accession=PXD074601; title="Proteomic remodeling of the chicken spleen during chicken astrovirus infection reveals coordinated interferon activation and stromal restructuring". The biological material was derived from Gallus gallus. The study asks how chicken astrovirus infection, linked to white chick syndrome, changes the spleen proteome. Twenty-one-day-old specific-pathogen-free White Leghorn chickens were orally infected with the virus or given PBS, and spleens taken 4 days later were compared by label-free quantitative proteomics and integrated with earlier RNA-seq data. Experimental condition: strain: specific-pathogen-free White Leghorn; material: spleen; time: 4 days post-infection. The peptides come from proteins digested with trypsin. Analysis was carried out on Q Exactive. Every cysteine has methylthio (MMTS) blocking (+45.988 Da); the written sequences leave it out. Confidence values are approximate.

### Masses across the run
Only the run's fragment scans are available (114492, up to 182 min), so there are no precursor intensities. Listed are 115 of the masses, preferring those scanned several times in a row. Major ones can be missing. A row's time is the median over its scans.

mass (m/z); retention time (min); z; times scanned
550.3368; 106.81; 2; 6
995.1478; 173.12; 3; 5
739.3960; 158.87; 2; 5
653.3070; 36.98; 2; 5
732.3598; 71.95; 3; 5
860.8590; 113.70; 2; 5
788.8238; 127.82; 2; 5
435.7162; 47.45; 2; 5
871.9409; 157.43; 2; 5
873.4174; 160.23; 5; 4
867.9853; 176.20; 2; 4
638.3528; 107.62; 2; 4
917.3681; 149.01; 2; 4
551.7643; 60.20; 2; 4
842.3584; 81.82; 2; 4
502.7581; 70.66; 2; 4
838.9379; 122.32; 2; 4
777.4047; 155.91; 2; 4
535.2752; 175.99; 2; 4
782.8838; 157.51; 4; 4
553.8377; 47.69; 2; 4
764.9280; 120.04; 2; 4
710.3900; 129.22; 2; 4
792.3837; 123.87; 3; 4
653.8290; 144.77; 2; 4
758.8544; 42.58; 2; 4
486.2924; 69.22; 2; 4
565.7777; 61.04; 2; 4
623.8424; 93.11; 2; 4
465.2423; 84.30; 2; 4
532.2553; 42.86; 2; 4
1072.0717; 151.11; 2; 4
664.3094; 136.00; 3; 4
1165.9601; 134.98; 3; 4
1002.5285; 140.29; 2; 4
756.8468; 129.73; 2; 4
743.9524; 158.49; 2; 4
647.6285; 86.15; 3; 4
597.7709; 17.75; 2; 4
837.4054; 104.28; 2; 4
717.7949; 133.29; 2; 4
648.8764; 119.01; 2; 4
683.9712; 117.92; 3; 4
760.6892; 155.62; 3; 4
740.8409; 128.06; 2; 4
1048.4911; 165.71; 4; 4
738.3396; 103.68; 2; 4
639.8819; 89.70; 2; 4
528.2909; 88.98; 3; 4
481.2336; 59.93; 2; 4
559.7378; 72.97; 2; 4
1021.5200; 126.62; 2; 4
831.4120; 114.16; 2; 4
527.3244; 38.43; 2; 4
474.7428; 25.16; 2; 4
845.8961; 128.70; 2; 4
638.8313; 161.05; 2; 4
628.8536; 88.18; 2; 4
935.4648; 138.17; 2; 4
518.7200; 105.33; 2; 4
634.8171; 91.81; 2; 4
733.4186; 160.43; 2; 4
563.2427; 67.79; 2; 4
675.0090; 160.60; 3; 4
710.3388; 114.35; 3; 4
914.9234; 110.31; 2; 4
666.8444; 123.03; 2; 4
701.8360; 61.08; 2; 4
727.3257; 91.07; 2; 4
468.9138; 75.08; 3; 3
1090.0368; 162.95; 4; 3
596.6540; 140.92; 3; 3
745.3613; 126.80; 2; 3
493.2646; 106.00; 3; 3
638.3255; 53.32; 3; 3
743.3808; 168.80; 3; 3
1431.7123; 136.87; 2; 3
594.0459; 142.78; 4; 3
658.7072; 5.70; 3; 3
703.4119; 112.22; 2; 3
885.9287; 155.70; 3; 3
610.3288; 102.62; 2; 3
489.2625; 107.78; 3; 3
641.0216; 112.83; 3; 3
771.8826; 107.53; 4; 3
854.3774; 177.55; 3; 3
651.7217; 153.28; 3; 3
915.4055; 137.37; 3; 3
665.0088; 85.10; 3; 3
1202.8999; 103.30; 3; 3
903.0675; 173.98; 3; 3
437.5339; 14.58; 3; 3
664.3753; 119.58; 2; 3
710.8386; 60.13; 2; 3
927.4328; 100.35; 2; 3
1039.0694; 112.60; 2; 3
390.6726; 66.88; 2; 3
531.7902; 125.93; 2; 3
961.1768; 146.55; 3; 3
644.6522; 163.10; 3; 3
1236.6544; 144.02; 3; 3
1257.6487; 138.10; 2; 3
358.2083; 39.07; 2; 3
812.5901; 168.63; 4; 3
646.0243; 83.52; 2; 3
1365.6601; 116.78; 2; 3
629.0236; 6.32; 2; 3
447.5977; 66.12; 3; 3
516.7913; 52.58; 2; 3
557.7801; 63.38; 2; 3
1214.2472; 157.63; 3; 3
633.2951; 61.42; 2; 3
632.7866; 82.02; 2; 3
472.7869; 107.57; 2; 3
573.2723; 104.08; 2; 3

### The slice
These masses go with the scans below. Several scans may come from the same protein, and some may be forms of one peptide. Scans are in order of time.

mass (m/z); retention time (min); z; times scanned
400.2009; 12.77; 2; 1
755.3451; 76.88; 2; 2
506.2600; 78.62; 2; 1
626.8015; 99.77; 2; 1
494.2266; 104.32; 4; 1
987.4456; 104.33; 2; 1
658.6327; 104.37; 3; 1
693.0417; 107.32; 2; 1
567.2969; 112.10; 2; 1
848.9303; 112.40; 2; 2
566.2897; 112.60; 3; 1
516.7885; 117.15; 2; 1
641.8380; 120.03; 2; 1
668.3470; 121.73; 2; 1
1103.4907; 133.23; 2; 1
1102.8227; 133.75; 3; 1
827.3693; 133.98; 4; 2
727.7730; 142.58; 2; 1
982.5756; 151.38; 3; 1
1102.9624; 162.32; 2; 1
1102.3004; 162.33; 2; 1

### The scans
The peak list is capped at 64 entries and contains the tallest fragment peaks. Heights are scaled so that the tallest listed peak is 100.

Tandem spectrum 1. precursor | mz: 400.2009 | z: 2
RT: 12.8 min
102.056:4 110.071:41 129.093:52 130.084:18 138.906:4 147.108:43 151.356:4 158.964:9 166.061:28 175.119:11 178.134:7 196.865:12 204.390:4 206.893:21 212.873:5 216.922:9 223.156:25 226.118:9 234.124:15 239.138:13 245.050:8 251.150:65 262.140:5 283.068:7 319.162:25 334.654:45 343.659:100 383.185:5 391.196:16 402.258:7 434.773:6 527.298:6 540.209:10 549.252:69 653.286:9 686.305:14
Proposed peptides:
1. IHTEGDK (low)
2. LHTEGDK (low)
These differ only by I and L, which have the same mass.
Labelled peaks (top candidate): [(343.66, "y6^2"), (549.25, "y5"), (251.15, "b2"), (334.65, "y6-H2O^2"), (110.07, "imm. H"), (223.16, "a2"), (319.16, "y3"), (130.08, "y1-NH3"), (391.20, "p-H2O^2"), (686.31, "y6"), (653.29, "b6"), (262.14, "y2"), (102.06, "imm. E")]

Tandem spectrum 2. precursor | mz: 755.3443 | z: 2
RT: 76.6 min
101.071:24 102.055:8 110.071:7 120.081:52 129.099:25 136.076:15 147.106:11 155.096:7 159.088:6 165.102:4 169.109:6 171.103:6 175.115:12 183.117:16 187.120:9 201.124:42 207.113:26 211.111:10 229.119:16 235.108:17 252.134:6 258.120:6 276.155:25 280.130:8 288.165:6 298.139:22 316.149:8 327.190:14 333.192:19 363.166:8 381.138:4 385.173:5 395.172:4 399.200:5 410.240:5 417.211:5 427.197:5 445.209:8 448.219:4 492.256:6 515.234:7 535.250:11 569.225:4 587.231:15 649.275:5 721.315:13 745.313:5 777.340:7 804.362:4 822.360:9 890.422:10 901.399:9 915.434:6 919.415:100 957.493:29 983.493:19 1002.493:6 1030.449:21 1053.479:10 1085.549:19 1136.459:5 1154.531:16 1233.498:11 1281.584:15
Proposed peptides:
1. EVSFQPTGESDWK (high)
Labelled peaks: [(919.42, "y8"), (120.08, "imm. F"), (201.12, "a2"), (207.11, "internal SF-CO"), (101.07, "imm. Q"), (298.14, "b3-H2O"), (1030.45, "y9-NH3"), (333.19, "y2"), (235.11, "internal SF"), (229.12, "b2"), (587.23, "internal PTGESD"), (1281.58, "y11"), (721.32, "y6"), (535.25, "y4"), (211.11, "b2-H2O"), (901.40, "y8-H2O"), (822.36, "y7"), (316.15, "b3"), (363.17, "internal SFQ"), (102.06, "a1"), (445.21, "b4-H2O"), (515.23, "y9-H2O^2"), (385.17, "internal PTGE"), (448.22, "y3")]

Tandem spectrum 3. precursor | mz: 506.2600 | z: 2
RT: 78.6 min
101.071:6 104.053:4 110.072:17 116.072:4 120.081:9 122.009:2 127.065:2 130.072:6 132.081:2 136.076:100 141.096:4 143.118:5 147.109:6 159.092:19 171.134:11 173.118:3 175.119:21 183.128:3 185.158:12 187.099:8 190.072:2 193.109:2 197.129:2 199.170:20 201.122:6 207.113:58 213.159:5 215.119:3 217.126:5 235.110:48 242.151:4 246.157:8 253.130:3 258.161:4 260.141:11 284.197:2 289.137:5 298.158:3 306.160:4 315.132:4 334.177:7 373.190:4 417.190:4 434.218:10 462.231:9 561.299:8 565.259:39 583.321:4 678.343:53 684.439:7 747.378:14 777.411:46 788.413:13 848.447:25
Proposed peptides:
1. YAVLMQMR (high)
Labelled peaks: [(136.08, "imm. Y"), (207.11, "a2"), (678.34, "y5"), (235.11, "b2"), (777.41, "y6"), (565.26, "y4"), (848.45, "y7"), (175.12, "y1"), (434.22, "y3"), (334.18, "b3"), (101.07, "imm. Q"), (213.16, "internal VL"), (289.14, "y2-NH3"), (417.19, "y3-NH3"), (306.16, "y2"), (373.19, "internal LMQ"), (104.05, "imm. M"), (284.20, "internal AVL")]

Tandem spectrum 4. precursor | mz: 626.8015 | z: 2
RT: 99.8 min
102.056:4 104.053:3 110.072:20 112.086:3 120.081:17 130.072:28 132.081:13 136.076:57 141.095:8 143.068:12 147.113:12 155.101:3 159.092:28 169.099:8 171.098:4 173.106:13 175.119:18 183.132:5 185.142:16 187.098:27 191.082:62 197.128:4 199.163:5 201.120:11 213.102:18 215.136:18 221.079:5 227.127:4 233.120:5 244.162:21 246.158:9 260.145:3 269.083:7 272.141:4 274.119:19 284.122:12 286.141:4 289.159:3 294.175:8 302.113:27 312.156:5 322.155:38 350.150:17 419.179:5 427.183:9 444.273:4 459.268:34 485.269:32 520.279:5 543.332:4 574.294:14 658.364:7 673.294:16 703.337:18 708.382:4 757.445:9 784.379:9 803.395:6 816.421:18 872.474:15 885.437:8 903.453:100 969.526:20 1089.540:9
Proposed peptides:
1. YWSLEDGLNR (high)
Labelled peaks: [(903.45, "y8"), (136.08, "imm. Y"), (322.16, "a2"), (459.27, "y4"), (159.09, "imm. W"), (703.34, "y6"), (816.42, "y7"), (175.12, "y1"), (350.15, "b2"), (574.29, "y5"), (1089.54, "y9"), (885.44, "y8-H2O"), (286.14, "internal DGL"), (102.06, "imm. E"), (112.09, "imm. R-NH3"), (289.16, "y2")]

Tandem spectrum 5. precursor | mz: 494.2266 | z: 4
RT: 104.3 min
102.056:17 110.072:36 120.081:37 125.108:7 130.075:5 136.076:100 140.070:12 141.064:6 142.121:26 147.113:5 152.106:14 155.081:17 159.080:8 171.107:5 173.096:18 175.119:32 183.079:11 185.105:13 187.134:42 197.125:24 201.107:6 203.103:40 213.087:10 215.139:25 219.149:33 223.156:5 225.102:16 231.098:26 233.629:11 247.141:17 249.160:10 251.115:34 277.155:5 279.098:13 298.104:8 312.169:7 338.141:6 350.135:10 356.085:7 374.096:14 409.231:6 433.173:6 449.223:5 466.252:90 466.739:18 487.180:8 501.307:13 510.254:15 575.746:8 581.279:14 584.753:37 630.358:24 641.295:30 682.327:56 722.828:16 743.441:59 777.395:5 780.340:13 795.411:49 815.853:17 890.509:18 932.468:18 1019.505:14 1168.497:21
Proposed peptides:
1. LTEADYLCSHLTDGPHR (high)
Labelled peaks: [(136.08, "imm. Y"), (466.25, "y4"), (682.33, "y6"), (795.41, "y7"), (203.10, "internal TE-CO"), (584.75, "y10^2"), (110.07, "imm. H"), (175.12, "y1"), (641.30, "y11^2"), (231.10, "internal TE"), (215.14, "b2"), (1168.50, "y10"), (466.74, "y8^2"), (932.47, "y8"), (155.08, "internal GP"), (102.06, "imm. E"), (815.85, "y14^2"), (722.83, "y12^2"), (510.25, "y9^2"), (581.28, "y5"), (374.10, "internal CSH"), (1019.51, "y9"), (780.34, "y13^2"), (279.10, "internal DY"), (233.63, "y4^2"), (350.14, "internal ADY"), (249.16, "internal YL-CO"), (213.09, "internal TE-H2O"), (575.75, "y10-H2O^2"), (487.18, "internal LCSH"), (356.09, "internal CSH-H2O"), (409.23, "y3"), (449.22, "y4-NH3"), (777.40, "y7-H2O"), (277.16, "internal YL")]

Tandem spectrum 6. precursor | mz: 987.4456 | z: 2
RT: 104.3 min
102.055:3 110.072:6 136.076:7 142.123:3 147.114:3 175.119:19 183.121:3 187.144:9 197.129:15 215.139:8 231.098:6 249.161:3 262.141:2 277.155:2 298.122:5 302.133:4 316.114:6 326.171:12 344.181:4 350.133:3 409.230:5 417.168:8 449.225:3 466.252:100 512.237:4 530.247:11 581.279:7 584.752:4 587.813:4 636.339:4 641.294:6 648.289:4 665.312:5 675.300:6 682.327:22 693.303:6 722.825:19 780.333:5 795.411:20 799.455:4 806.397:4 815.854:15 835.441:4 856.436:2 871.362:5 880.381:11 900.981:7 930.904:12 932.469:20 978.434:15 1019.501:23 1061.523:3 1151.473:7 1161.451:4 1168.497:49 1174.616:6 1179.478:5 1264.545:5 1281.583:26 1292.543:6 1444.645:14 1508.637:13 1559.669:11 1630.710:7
Same neutral mass as scan 5, in a different charge state and at about the same time. Recurring here: scan 5's y8, y9, y10, y10^2, y11^2, y12^2, y13^2 and y14^2.
Proposed peptides:
1. LTEADYLCSHLTDGPHR (high)
Labelled peaks: [(466.25, "y4"), (1168.50, "y10"), (1281.58, "y11"), (1019.50, "y9"), (682.33, "y6"), (795.41, "y7"), (932.47, "y8"), (175.12, "y1"), (722.83, "y12^2"), (978.43, "p-H2O^2"), (815.85, "y14^2"), (197.13, "b2-H2O"), (1444.65, "y12"), (1508.64, "b13"), (326.17, "b3-H2O"), (930.90, "y16^2"), (530.25, "b5"), (1559.67, "y13"), (880.38, "y15^2"), (187.14, "a2"), (215.14, "b2"), (581.28, "y5"), (1630.71, "y14"), (1151.47, "y10-NH3"), (136.08, "imm. Y"), (231.10, "internal TE"), (693.30, "b6"), (641.29, "y11^2"), (675.30, "b6-H2O"), (316.11, "internal EAD"), (110.07, "imm. H"), (1179.48, "b10"), (780.33, "y13^2"), (409.23, "y3"), (665.31, "a6"), (1264.55, "y11-NH3"), (584.75, "y10^2"), (344.18, "b3"), (512.24, "b5-H2O"), (806.40, "b7"), (302.13, "internal TEA"), (102.06, "imm. E"), (449.23, "y4-NH3"), (350.13, "internal ADY"), (249.16, "internal YL-CO"), (277.16, "internal YL")]

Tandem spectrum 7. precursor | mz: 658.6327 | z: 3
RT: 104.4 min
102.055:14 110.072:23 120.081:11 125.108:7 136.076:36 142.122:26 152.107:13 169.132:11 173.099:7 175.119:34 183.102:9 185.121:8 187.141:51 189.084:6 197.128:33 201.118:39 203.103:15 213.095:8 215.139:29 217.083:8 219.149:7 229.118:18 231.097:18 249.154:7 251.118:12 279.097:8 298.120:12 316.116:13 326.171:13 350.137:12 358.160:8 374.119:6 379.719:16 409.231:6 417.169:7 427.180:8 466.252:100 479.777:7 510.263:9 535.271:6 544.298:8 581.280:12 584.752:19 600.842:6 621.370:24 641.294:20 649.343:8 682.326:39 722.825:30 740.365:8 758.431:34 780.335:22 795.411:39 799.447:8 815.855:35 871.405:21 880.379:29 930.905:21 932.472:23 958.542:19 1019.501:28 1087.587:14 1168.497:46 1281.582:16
The same neutral mass as scan 6, in a different charge state and at about the same time. Shared peaks include scan 6's y10^2, y11, y11^2, y12^2, y13^2, y14^2, y15^2 and y16^2.
Proposed peptides:
1. LTEADYLCSHLTDGPHR (high)
Labelled peaks: [(466.25, "y4"), (187.14, "a2"), (1168.50, "y10"), (682.33, "y6"), (795.41, "y7"), (136.08, "imm. Y"), (815.86, "y14^2"), (175.12, "y1"), (197.13, "b2-H2O"), (722.83, "y12^2"), (880.38, "y15^2"), (215.14, "b2"), (1019.50, "y9"), (932.47, "y8"), (110.07, "imm. H"), (780.34, "y13^2"), (930.91, "y16^2"), (641.29, "y11^2"), (584.75, "y10^2"), (231.10, "internal TE"), (1281.58, "y11"), (203.10, "internal TE-CO"), (102.06, "imm. E"), (326.17, "b3-H2O"), (316.12, "internal EAD"), (350.14, "internal ADY"), (581.28, "y5"), (217.08, "internal TD"), (279.10, "internal DY"), (409.23, "y3")]

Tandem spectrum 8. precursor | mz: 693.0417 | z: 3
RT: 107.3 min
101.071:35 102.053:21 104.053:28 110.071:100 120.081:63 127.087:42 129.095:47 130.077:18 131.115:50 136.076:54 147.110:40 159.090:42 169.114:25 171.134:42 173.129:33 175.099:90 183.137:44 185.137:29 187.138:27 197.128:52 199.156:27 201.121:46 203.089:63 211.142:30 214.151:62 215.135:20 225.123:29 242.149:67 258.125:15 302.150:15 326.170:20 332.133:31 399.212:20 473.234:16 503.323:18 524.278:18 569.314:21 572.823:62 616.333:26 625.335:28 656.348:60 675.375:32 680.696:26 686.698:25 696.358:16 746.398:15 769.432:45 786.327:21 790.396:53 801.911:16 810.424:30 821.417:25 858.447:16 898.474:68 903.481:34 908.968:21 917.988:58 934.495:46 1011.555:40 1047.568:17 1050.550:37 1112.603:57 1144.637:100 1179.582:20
Proposed peptides:
1. QLTLEELHTIEISAVHSR isolated at M+1 (high)
Labelled peaks: [(110.07, "imm. H"), (898.47, "y8"), (242.15, "b2"), (656.35, "y6"), (917.99, "y16^2"), (1112.60, "y10"), (769.43, "y7"), (1011.56, "y9"), (101.07, "a1"), (810.42, "b7-NH3"), (225.12, "b2-NH3"), (625.34, "y11^2"), (616.33, "y11-H2O^2"), (686.70, "p-H2O^3"), (102.05, "imm. E"), (569.31, "y5"), (326.17, "b3-NH3"), (399.21, "y3"), (524.28, "b9-H2O^2"), (696.36, "b6-H2O"), (801.91, "y14-H2O^2"), (858.45, "y15-H2O^2"), (746.40, "y13^2")]

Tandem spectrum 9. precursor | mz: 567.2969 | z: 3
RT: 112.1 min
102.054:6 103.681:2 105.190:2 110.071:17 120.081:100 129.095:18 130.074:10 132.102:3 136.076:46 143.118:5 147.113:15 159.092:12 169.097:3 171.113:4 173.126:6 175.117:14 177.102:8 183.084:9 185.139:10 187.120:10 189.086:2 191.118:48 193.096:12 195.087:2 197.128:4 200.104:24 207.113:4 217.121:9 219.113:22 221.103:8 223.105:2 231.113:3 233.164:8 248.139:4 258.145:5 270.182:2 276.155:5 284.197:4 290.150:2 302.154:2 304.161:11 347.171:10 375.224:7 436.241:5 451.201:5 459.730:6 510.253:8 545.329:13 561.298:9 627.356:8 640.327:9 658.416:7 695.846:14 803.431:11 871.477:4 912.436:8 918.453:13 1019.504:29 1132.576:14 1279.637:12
Proposed peptides:
1. AFAQFLTDEIKEER isolated at M+3 (fairly high)
Labelled peaks: [(120.08, "imm. F"), (191.12, "a2"), (1019.50, "y8"), (200.10, "internal AQ"), (219.11, "b2"), (695.85, "y11-NH3^2"), (1132.58, "y9"), (175.12, "y1"), (918.45, "y7"), (1279.64, "y10"), (803.43, "y6"), (304.16, "y2"), (347.17, "internal FAQ"), (640.33, "y10^2"), (561.30, "y4"), (510.25, "y8^2"), (459.73, "y7^2"), (102.05, "imm. E"), (258.15, "internal KE"), (290.15, "b3")]

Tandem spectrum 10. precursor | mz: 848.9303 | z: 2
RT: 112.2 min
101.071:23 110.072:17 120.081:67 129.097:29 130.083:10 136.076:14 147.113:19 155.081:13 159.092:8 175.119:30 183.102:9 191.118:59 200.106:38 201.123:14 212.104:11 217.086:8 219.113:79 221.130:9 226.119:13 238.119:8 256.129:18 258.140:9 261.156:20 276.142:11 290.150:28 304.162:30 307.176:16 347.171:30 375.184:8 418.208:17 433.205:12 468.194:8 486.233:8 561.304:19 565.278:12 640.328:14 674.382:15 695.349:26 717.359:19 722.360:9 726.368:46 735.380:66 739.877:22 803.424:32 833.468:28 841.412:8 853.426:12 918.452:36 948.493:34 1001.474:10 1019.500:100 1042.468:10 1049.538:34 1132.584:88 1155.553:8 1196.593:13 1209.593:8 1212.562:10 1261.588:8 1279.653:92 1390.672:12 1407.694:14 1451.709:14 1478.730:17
Proposed peptides:
1. AFAQFLTDEIKEER (high)
Labelled peaks: [(1019.50, "y8"), (1279.65, "y10"), (1132.58, "y9"), (219.11, "b2"), (120.08, "imm. F"), (191.12, "a2"), (918.45, "y7"), (803.42, "y6"), (175.12, "y1"), (304.16, "y2"), (347.17, "internal FAQ"), (290.15, "b3"), (695.35, "y11-H2O^2"), (101.07, "imm. Q"), (739.88, "y12^2"), (561.30, "y4"), (418.21, "b4"), (674.38, "y5"), (640.33, "y10^2"), (1390.67, "y11-NH3"), (565.28, "b5"), (433.21, "y3")]

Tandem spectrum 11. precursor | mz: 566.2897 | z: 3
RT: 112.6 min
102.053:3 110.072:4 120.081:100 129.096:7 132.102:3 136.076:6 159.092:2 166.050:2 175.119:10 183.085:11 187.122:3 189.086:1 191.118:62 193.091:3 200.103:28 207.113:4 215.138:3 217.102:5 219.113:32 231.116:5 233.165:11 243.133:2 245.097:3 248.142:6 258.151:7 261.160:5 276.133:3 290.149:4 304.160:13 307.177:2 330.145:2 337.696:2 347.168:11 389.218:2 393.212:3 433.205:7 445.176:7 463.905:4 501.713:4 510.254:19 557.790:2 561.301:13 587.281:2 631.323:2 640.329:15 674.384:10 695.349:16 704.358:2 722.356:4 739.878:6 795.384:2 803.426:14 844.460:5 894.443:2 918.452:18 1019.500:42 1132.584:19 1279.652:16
The same neutral mass as scan 10, at another charge and at about the same time. Recurring here: scan 10's y5, y6, y7, y8, y9, y10, y10^2 and y12^2.
Proposed peptides:
1. AFAQFLTDEIKEER (high)
Labelled peaks: [(120.08, "imm. F"), (191.12, "a2"), (1019.50, "y8"), (219.11, "b2"), (200.10, "internal AQ"), (1132.58, "y9"), (510.25, "y8^2"), (918.45, "y7"), (695.35, "y11-H2O^2"), (1279.65, "y10"), (640.33, "y10^2"), (803.43, "y6"), (561.30, "y4"), (304.16, "y2"), (233.17, "internal FL-CO"), (347.17, "internal FAQ"), (175.12, "y1"), (674.38, "y5"), (433.21, "y3"), (739.88, "y12^2"), (248.14, "internal QF-CO"), (261.16, "internal FL"), (290.15, "b3"), (393.21, "y6-H2O^2"), (215.14, "internal LT"), (276.13, "internal QF"), (631.32, "y10-H2O^2"), (894.44, "b8"), (557.79, "y9-H2O^2"), (704.36, "y11^2"), (243.13, "internal EI"), (337.70, "y5^2"), (389.22, "internal QFL")]

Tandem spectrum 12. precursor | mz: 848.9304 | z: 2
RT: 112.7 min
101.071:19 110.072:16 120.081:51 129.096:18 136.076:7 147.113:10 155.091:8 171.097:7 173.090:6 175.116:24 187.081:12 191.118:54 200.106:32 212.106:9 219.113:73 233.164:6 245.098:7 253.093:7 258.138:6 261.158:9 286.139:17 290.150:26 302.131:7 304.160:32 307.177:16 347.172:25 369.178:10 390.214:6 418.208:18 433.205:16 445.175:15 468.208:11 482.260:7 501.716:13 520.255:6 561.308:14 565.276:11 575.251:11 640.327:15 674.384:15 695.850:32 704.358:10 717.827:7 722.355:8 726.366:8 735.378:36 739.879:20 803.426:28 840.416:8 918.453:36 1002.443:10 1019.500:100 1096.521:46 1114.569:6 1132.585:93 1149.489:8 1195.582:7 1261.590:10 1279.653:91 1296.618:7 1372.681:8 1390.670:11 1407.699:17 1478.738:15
The same precursor as scan 10. Shared peaks include that scan's y5, y6, y7, y8, y9, y10, y10^2 and y12^2.
Proposed peptides:
1. AFAQFLTDEIKEER (high)
Labelled peaks: [(1019.50, "y8"), (1132.59, "y9"), (1279.65, "y10"), (219.11, "b2"), (191.12, "a2"), (120.08, "imm. F"), (918.45, "y7"), (695.85, "y11-NH3^2"), (304.16, "y2"), (803.43, "y6"), (290.15, "b3"), (347.17, "internal FAQ"), (175.12, "y1"), (739.88, "y12^2"), (101.07, "imm. Q"), (418.21, "b4"), (1407.70, "y11"), (433.21, "y3"), (640.33, "y10^2"), (1478.74, "y12"), (674.38, "y5"), (565.28, "b5"), (704.36, "y11^2"), (261.16, "internal FL"), (840.42, "p-NH3^2"), (1114.57, "y9-H2O"), (390.21, "a4"), (233.16, "internal FL-CO")]

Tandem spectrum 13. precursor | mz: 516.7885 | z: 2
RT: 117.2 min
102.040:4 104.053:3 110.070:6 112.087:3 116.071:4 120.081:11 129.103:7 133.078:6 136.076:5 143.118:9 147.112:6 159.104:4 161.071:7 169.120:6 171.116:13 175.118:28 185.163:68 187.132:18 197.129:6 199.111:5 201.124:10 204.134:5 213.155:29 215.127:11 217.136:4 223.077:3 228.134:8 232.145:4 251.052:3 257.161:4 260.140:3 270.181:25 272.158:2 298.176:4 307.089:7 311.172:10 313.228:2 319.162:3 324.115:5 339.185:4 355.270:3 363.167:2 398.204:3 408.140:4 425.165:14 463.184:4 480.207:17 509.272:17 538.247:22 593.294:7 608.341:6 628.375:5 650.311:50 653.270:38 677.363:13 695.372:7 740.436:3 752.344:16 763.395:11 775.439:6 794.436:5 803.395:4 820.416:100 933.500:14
Proposed peptides:
1. VLGLGLGCVR (high)
Labelled peaks: [(820.42, "y8"), (185.16, "a2"), (650.31, "y6"), (175.12, "y1"), (270.18, "b3"), (480.21, "y4"), (933.50, "y9"), (763.40, "y7"), (228.13, "internal GLG"), (593.29, "y5"), (257.16, "y2-NH3"), (803.40, "y8-NH3"), (112.09, "imm. R-NH3")]

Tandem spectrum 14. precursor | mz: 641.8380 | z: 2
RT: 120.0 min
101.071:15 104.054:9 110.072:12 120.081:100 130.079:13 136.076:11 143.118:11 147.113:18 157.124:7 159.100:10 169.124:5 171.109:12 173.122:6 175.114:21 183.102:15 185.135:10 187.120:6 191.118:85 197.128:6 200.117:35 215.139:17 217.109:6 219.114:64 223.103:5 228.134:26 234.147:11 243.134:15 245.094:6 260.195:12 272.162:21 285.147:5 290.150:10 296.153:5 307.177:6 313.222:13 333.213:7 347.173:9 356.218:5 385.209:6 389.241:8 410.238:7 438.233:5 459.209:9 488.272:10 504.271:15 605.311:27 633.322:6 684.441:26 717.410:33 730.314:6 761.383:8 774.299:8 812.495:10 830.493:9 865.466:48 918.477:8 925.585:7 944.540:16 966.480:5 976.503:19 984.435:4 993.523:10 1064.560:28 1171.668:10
Relative to scan 10, this peptide measures about 414.18 Da lighter. The peaks in common include that scan's b2 and b3. Shifted by that mass: that scan's y5 to 260.20 (y2 here), y6 to 389.24 (y3 here), y7 to 504.27 (y4 here), y8 to 605.31 (y5 here), y10 to 865.47 (y7 here).
Proposed peptides:
1. AFAQFLTDEIK (high)
Labelled peaks: [(120.08, "imm. F"), (191.12, "a2"), (219.11, "b2"), (865.47, "y7"), (1064.56, "y9"), (605.31, "y5"), (976.50, "y8-NH3"), (147.11, "y1"), (215.14, "internal LT"), (101.07, "imm. Q"), (504.27, "y4"), (260.20, "y2"), (290.15, "b3"), (993.52, "y8"), (459.21, "internal LTDE"), (347.17, "internal FAQ"), (389.24, "y3"), (197.13, "internal LT-H2O"), (633.32, "p-NH3^2")]
Looks chimeric with: ELLLQPVIISR [z=2] - b2 243.13, b3 356.22, y6 684.44, y7 812.50, y8 925.59

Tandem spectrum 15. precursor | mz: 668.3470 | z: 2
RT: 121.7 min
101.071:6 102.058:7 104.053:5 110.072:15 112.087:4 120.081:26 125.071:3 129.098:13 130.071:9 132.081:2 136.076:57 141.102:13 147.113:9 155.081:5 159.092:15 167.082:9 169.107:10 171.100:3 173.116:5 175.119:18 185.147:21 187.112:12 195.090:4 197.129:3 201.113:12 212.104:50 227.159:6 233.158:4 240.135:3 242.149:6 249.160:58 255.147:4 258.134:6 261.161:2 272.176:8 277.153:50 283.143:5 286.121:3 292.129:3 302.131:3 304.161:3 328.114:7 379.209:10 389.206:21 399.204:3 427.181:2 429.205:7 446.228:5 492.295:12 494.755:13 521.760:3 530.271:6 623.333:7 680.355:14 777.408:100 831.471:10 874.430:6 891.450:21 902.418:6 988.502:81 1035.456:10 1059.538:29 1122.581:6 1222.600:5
Proposed peptides:
1. LYAPNPGMLFGR (high)
Labelled peaks: [(777.41, "y7"), (988.50, "y9"), (249.16, "a2"), (136.08, "imm. Y"), (277.15, "b2"), (212.10, "internal PN"), (1059.54, "y10"), (120.08, "imm. F"), (891.45, "y8"), (389.21, "y7^2"), (175.12, "y1"), (680.36, "y6"), (494.76, "y9^2"), (492.30, "y4"), (379.21, "y3"), (623.33, "y5"), (530.27, "y10^2"), (874.43, "y8-NH3"), (1222.60, "y11"), (104.05, "imm. M"), (446.23, "y8^2"), (155.08, "internal PG"), (112.09, "imm. R-NH3"), (521.76, "y10-NH3^2"), (286.12, "internal PGM"), (399.20, "internal PGML"), (261.16, "internal LF")]

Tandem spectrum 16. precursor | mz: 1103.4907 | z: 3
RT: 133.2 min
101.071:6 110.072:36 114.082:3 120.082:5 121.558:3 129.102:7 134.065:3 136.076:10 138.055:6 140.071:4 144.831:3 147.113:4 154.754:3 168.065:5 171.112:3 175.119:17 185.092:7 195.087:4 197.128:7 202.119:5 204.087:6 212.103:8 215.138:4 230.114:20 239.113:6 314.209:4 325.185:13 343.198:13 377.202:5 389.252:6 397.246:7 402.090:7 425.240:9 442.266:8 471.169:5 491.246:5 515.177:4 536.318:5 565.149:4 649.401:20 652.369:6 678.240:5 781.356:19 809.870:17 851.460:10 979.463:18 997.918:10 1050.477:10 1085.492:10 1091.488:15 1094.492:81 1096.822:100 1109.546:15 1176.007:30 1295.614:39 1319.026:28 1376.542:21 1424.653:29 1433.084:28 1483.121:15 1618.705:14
Proposed peptides:
1. QTLVLDCHYPEDEVGHEGEEESDIFTIR isolated at M+2 (high)
Labelled peaks: [(1096.82, "p-H2O^3"), (1094.49, "y19^2"), (1295.61, "y11"), (110.07, "imm. H"), (1176.01, "y20^2"), (1424.65, "y12"), (1433.08, "y24^2"), (1319.03, "y22^2"), (1376.54, "y23^2"), (230.11, "b2"), (649.40, "y5"), (781.36, "y13^2"), (175.12, "y1"), (809.87, "y14^2"), (1109.55, "y9"), (1618.71, "y14"), (325.19, "b3-H2O"), (343.20, "b3"), (1085.49, "y19-H2O^2"), (136.08, "imm. Y"), (851.46, "y7"), (997.92, "b17-NH3^2"), (425.24, "b4-NH3"), (212.10, "b2-H2O"), (442.27, "b4"), (402.09, "internal DCH"), (197.13, "internal TL-H2O"), (652.37, "b6-H2O"), (101.07, "a1"), (389.25, "y3"), (120.08, "imm. F"), (536.32, "y4"), (202.12, "a2"), (471.17, "internal PEDE"), (195.09, "internal GH"), (565.15, "internal DCHY"), (314.21, "internal TLV"), (515.18, "internal LDCH"), (215.14, "internal TL")]

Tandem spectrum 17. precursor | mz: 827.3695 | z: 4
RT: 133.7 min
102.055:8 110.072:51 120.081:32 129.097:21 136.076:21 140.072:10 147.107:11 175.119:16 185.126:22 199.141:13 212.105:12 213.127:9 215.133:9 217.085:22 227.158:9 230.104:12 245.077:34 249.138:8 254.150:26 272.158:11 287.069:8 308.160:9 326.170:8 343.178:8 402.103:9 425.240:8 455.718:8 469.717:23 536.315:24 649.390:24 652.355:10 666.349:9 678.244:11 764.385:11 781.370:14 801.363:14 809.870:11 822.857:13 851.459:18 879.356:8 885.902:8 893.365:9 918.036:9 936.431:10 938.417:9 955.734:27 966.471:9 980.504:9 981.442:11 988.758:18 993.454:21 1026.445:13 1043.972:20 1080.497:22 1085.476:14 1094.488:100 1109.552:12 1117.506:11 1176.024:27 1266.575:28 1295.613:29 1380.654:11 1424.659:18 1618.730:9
Proposed peptides:
1. QTLVLDCHYPEDEVGHEGEEESDIFTIR (high)
Labelled peaks: [(1094.49, "y19^2"), (110.07, "imm. H"), (245.08, "internal ED"), (120.08, "imm. F"), (1295.61, "y11"), (955.73, "y24^3"), (1176.02, "y20^2"), (536.32, "y4"), (469.72, "b8-H2O^2"), (136.08, "imm. Y"), (851.46, "y7"), (1424.66, "y12"), (988.76, "y25^3"), (175.12, "y1"), (781.37, "y13^2"), (801.36, "b7-H2O"), (1085.48, "y19-H2O^2"), (822.86, "p-H2O^4"), (1026.45, "y26^3"), (212.11, "b2-H2O"), (1109.55, "y9"), (809.87, "y14^2"), (981.44, "y17^2"), (652.36, "b6-H2O"), (938.42, "b8-H2O"), (1618.73, "y14"), (980.50, "y8"), (918.04, "y23^3"), (425.24, "b4-NH3"), (102.06, "imm. E"), (326.17, "b3-NH3")]

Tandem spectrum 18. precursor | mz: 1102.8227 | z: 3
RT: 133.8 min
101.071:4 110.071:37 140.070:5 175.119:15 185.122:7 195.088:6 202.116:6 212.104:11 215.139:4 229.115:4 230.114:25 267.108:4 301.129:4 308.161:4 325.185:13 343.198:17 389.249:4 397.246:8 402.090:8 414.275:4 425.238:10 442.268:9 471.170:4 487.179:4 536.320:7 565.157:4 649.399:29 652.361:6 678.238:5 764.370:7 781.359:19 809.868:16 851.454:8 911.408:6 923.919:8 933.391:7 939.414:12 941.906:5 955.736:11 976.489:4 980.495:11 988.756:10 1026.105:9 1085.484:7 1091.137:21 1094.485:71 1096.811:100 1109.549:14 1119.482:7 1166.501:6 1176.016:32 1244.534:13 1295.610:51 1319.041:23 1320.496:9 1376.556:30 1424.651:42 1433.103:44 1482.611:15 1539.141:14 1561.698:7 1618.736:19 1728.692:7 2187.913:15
Same neutral mass as scan 17, in a different charge state and at about the same time. Shared peaks include scan 17's y11, y12, y13^2, y14, y14^2, y19^2, y20^2 and y25^3.
Proposed peptides:
1. QTLVLDCHYPEDEVGHEGEEESDIFTIR (high)
Labelled peaks: [(1096.81, "p-H2O^3"), (1094.49, "y19^2"), (1295.61, "y11"), (1433.10, "y24^2"), (1424.65, "y12"), (110.07, "imm. H"), (1176.02, "y20^2"), (1376.56, "y23^2"), (649.40, "y5"), (230.11, "b2"), (1319.04, "y22^2"), (1618.74, "y14"), (781.36, "y13^2"), (343.20, "b3"), (809.87, "y14^2"), (175.12, "y1"), (1482.61, "y25^2"), (1109.55, "y9"), (1244.53, "y21^2"), (325.19, "b3-H2O"), (939.41, "b8-NH3"), (212.10, "b2-H2O"), (980.50, "y8"), (425.24, "b4-NH3"), (988.76, "y25^3"), (442.27, "b4"), (851.45, "y7"), (923.92, "y16^2"), (402.09, "internal DCH"), (1561.70, "y13"), (536.32, "y4"), (1119.48, "b9"), (1728.69, "b15-NH3"), (933.39, "b16-NH3^2"), (1085.48, "y19-H2O^2"), (652.36, "b6-H2O"), (195.09, "internal GH"), (202.12, "a2"), (941.91, "b16^2"), (301.13, "internal HY"), (471.17, "internal PEDE"), (267.11, "internal HE"), (389.25, "y3"), (101.07, "a1"), (215.14, "internal TL")]

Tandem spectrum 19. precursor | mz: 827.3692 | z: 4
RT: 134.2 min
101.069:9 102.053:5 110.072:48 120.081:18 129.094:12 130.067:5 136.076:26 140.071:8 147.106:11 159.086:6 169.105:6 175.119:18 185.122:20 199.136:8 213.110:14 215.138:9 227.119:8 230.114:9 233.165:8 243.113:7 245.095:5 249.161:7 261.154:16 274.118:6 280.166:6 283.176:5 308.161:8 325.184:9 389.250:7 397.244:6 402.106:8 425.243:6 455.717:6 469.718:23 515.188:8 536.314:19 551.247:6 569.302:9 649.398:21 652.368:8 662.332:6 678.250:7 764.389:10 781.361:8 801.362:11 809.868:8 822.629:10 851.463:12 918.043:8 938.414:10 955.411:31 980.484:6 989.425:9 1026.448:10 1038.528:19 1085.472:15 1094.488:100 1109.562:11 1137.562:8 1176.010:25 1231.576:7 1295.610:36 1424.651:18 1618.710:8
Same precursor as scan 17. The peaks in common include that scan's y12, y13^2, y14, y14^2, y19^2, y20^2, y23^3 and y26^3.
Proposed peptides:
1. QTLVLDCHYPEDEVGHEGEEESDIFTIR (high)
Labelled peaks: [(1094.49, "y19^2"), (110.07, "imm. H"), (1295.61, "y11"), (136.08, "imm. Y"), (1176.01, "y20^2"), (469.72, "b8-H2O^2"), (649.40, "y5"), (536.31, "y4"), (175.12, "y1"), (120.08, "imm. F"), (1424.65, "y12"), (1085.47, "y19-H2O^2"), (851.46, "y7"), (1109.56, "y9"), (801.36, "b7-H2O"), (1026.45, "y26^3"), (938.41, "b8-H2O"), (215.14, "internal TL"), (230.11, "b2"), (325.18, "b3-H2O"), (1618.71, "y14"), (652.37, "b6-H2O"), (809.87, "y14^2"), (781.36, "y13^2"), (918.04, "y23^3"), (389.25, "y3"), (425.24, "b4-NH3"), (551.25, "b9-H2O^2"), (102.05, "imm. E")]

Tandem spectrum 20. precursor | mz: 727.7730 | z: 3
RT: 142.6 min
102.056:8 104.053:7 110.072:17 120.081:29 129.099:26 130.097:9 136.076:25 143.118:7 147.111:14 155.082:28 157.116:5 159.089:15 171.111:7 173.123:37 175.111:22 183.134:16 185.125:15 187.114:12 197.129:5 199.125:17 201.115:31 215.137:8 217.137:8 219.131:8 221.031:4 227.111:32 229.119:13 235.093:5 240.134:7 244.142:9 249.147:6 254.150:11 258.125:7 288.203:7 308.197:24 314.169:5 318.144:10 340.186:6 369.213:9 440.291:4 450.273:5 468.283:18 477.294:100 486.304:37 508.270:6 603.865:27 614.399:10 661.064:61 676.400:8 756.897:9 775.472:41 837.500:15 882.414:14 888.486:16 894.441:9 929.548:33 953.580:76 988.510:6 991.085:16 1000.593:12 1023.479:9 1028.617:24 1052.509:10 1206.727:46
Proposed peptides:
1. SLPPLPTLGVPGVPELKPLTR (fairly high)
Labelled peaks: [(477.29, "y8^2"), (953.58, "y8"), (661.06, "y19^3"), (1206.73, "y11"), (486.30, "y4"), (603.87, "y11^2"), (308.20, "internal LPP"), (468.28, "y8-H2O^2"), (837.50, "y16^2"), (254.15, "internal GVP"), (614.40, "y5"), (369.21, "internal PTLG"), (102.06, "imm. E"), (340.19, "internal PEL"), (440.29, "internal KPLT")]

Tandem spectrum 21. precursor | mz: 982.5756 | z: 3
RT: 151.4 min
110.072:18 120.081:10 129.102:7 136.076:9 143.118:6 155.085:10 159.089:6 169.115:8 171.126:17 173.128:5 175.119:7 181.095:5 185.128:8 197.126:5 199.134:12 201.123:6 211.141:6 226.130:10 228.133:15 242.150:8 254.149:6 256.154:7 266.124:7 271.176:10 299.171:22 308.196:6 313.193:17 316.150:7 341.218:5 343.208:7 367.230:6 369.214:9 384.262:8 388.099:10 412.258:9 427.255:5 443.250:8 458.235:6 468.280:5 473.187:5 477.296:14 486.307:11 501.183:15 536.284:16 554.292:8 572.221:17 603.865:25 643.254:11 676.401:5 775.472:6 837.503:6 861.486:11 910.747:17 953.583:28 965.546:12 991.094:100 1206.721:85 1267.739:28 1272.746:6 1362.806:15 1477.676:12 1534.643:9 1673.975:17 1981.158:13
Relative to scan 20, this peptide measures about 764.41 Da heavier. Shared peaks include scan 20's y4, y8, y8^2, y11, y11^2 and y16^2.
Proposed peptides:
1. AVGALPAGAGSLPPLPTLGVPGVPELKPLTR (fairly high)
Labelled peaks: [(991.09, "y19^2"), (1206.72, "y11"), (953.58, "y8"), (1267.74, "y26^2"), (603.87, "y11^2"), (299.17, "b4"), (1673.98, "y16"), (1362.81, "y13"), (228.13, "b3"), (477.30, "y8^2"), (1981.16, "y19"), (965.55, "b12"), (486.31, "y4"), (271.18, "a4"), (369.21, "internal PTLG"), (412.26, "b5"), (384.26, "a5"), (185.13, "internal AL"), (242.15, "internal GAL"), (175.12, "y1"), (143.12, "a2"), (837.50, "y16^2"), (1272.75, "b15"), (254.15, "internal GVP"), (308.20, "internal LPP"), (201.12, "internal SL"), (468.28, "y8-H2O^2"), (341.22, "internal VGAL"), (173.13, "internal SL-CO")]

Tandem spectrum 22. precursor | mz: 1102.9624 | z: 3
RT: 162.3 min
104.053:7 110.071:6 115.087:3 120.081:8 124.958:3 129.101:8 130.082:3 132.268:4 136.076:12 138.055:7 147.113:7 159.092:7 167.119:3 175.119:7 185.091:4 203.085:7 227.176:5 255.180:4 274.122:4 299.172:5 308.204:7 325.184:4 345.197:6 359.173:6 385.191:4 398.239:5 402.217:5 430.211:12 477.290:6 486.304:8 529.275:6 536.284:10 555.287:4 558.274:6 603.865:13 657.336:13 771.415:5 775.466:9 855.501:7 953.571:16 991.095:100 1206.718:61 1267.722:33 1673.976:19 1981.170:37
Proposed peptides:
1. GVMAAVGALPAGAGSLPPLPTLGVPGVPELKPLTR isolated at M+3 (fairly high)
Labelled peaks: [(991.10, "y19^2"), (1206.72, "y11"), (1981.17, "y19"), (1267.72, "y26^2"), (1673.98, "y16"), (953.57, "y8"), (603.87, "y11^2"), (657.34, "b8"), (430.21, "b5"), (129.10, "a2"), (486.30, "y4"), (175.12, "y1"), (104.05, "imm. M"), (203.09, "internal MA"), (529.28, "b6"), (477.29, "y8^2"), (359.17, "b4"), (299.17, "internal AAVG"), (402.22, "a5"), (274.12, "internal MAA")]

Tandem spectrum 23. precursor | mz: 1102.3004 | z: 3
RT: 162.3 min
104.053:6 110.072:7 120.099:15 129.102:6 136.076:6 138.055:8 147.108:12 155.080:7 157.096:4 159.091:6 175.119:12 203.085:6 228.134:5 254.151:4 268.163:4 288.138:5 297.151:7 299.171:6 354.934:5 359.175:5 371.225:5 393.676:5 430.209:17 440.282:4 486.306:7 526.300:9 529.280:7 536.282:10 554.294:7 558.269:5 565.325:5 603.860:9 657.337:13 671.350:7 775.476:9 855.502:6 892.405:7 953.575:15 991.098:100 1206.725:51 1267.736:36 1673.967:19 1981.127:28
Proposed peptides:
1. GVMAAVGALPAGAGSLPPLPTLGVPGVPELKPLTR isolated at M+1 (fairly high)
Labelled peaks: [(991.10, "y19^2"), (1206.73, "y11"), (1267.74, "y26^2"), (1981.13, "b23-H2O"), (1673.97, "y16"), (430.21, "b5"), (953.58, "y8"), (657.34, "b8"), (175.12, "y1"), (603.86, "y11^2"), (155.08, "internal PG"), (486.31, "y4"), (529.28, "b6"), (104.05, "imm. M"), (299.17, "internal AAVG"), (129.10, "a2"), (203.09, "internal MA"), (359.18, "b4"), (288.14, "b3"), (228.13, "internal AVG"), (157.10, "b2"), (254.15, "internal GVP")]

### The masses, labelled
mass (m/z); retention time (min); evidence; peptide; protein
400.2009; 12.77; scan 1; IHTEGDK (I or L uncertain); C1QBP
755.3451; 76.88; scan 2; EVSFQPTGESDWK; C1QBP
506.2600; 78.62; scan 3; YAVLMQMR; NUDT16L1
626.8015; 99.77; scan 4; YWSLEDGLNR; NUDT16L1
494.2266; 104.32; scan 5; LTEADYLCSHLTDGPHR; NUDT16L1
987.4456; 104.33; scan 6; LTEADYLCSHLTDGPHR; NUDT16L1
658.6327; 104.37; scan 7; LTEADYLCSHLTDGPHR; NUDT16L1
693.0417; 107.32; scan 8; QLTLEELHTIEISAVHSR isolated at M+1; NUDT16L1
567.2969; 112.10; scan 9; AFAQFLTDEIKEER isolated at M+3; C1QBP
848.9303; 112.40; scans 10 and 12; AFAQFLTDEIKEER; C1QBP
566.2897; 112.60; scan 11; AFAQFLTDEIKEER; C1QBP
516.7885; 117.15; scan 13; VLGLGLGCVR; NUDT16L1
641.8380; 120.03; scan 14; AFAQFLTDEIK; C1QBP
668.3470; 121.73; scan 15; LYAPNPGMLFGR; NUDT16L1
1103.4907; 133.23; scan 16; QTLVLDCHYPEDEVGHEGEEESDIFTIR isolated at M+2; C1QBP
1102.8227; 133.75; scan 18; QTLVLDCHYPEDEVGHEGEEESDIFTIR; C1QBP
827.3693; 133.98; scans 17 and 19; QTLVLDCHYPEDEVGHEGEEESDIFTIR; C1QBP
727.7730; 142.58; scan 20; SLPPLPTLGVPGVPELKPLTR; NUDT16L1
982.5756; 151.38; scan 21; AVGALPAGAGSLPPLPTLGVPGVPELKPLTR; NUDT16L1
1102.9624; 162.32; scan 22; GVMAAVGALPAGAGSLPPLPTLGVPGVPELKPLTR isolated at M+3; NUDT16L1
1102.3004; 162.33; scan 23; GVMAAVGALPAGAGSLPPLPTLGVPGVPELKPLTR isolated at M+1; NUDT16L1

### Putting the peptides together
- Scans 1, 2, 9, 10, 11, 12, 14, 16, 17, 18 and 19: 5 peptides of Complement component 1 Q subcomponent-binding protein, mitochondrial (C1QBP, A0A8V1AMS0). These scans cover residues 72-92 and 176-216 of its 278 residues.
- Scans 3, 4, 5, 6, 7, 8, 13, 15, 20, 21, 22 and 23: 9 peptides of Tudor-interacting repair regulator protein (NUDT16L1, Q9IAY5). These scans cover residues 2-36, 54-65, 70-77, 93-129 and 138-155 of its 314 residues.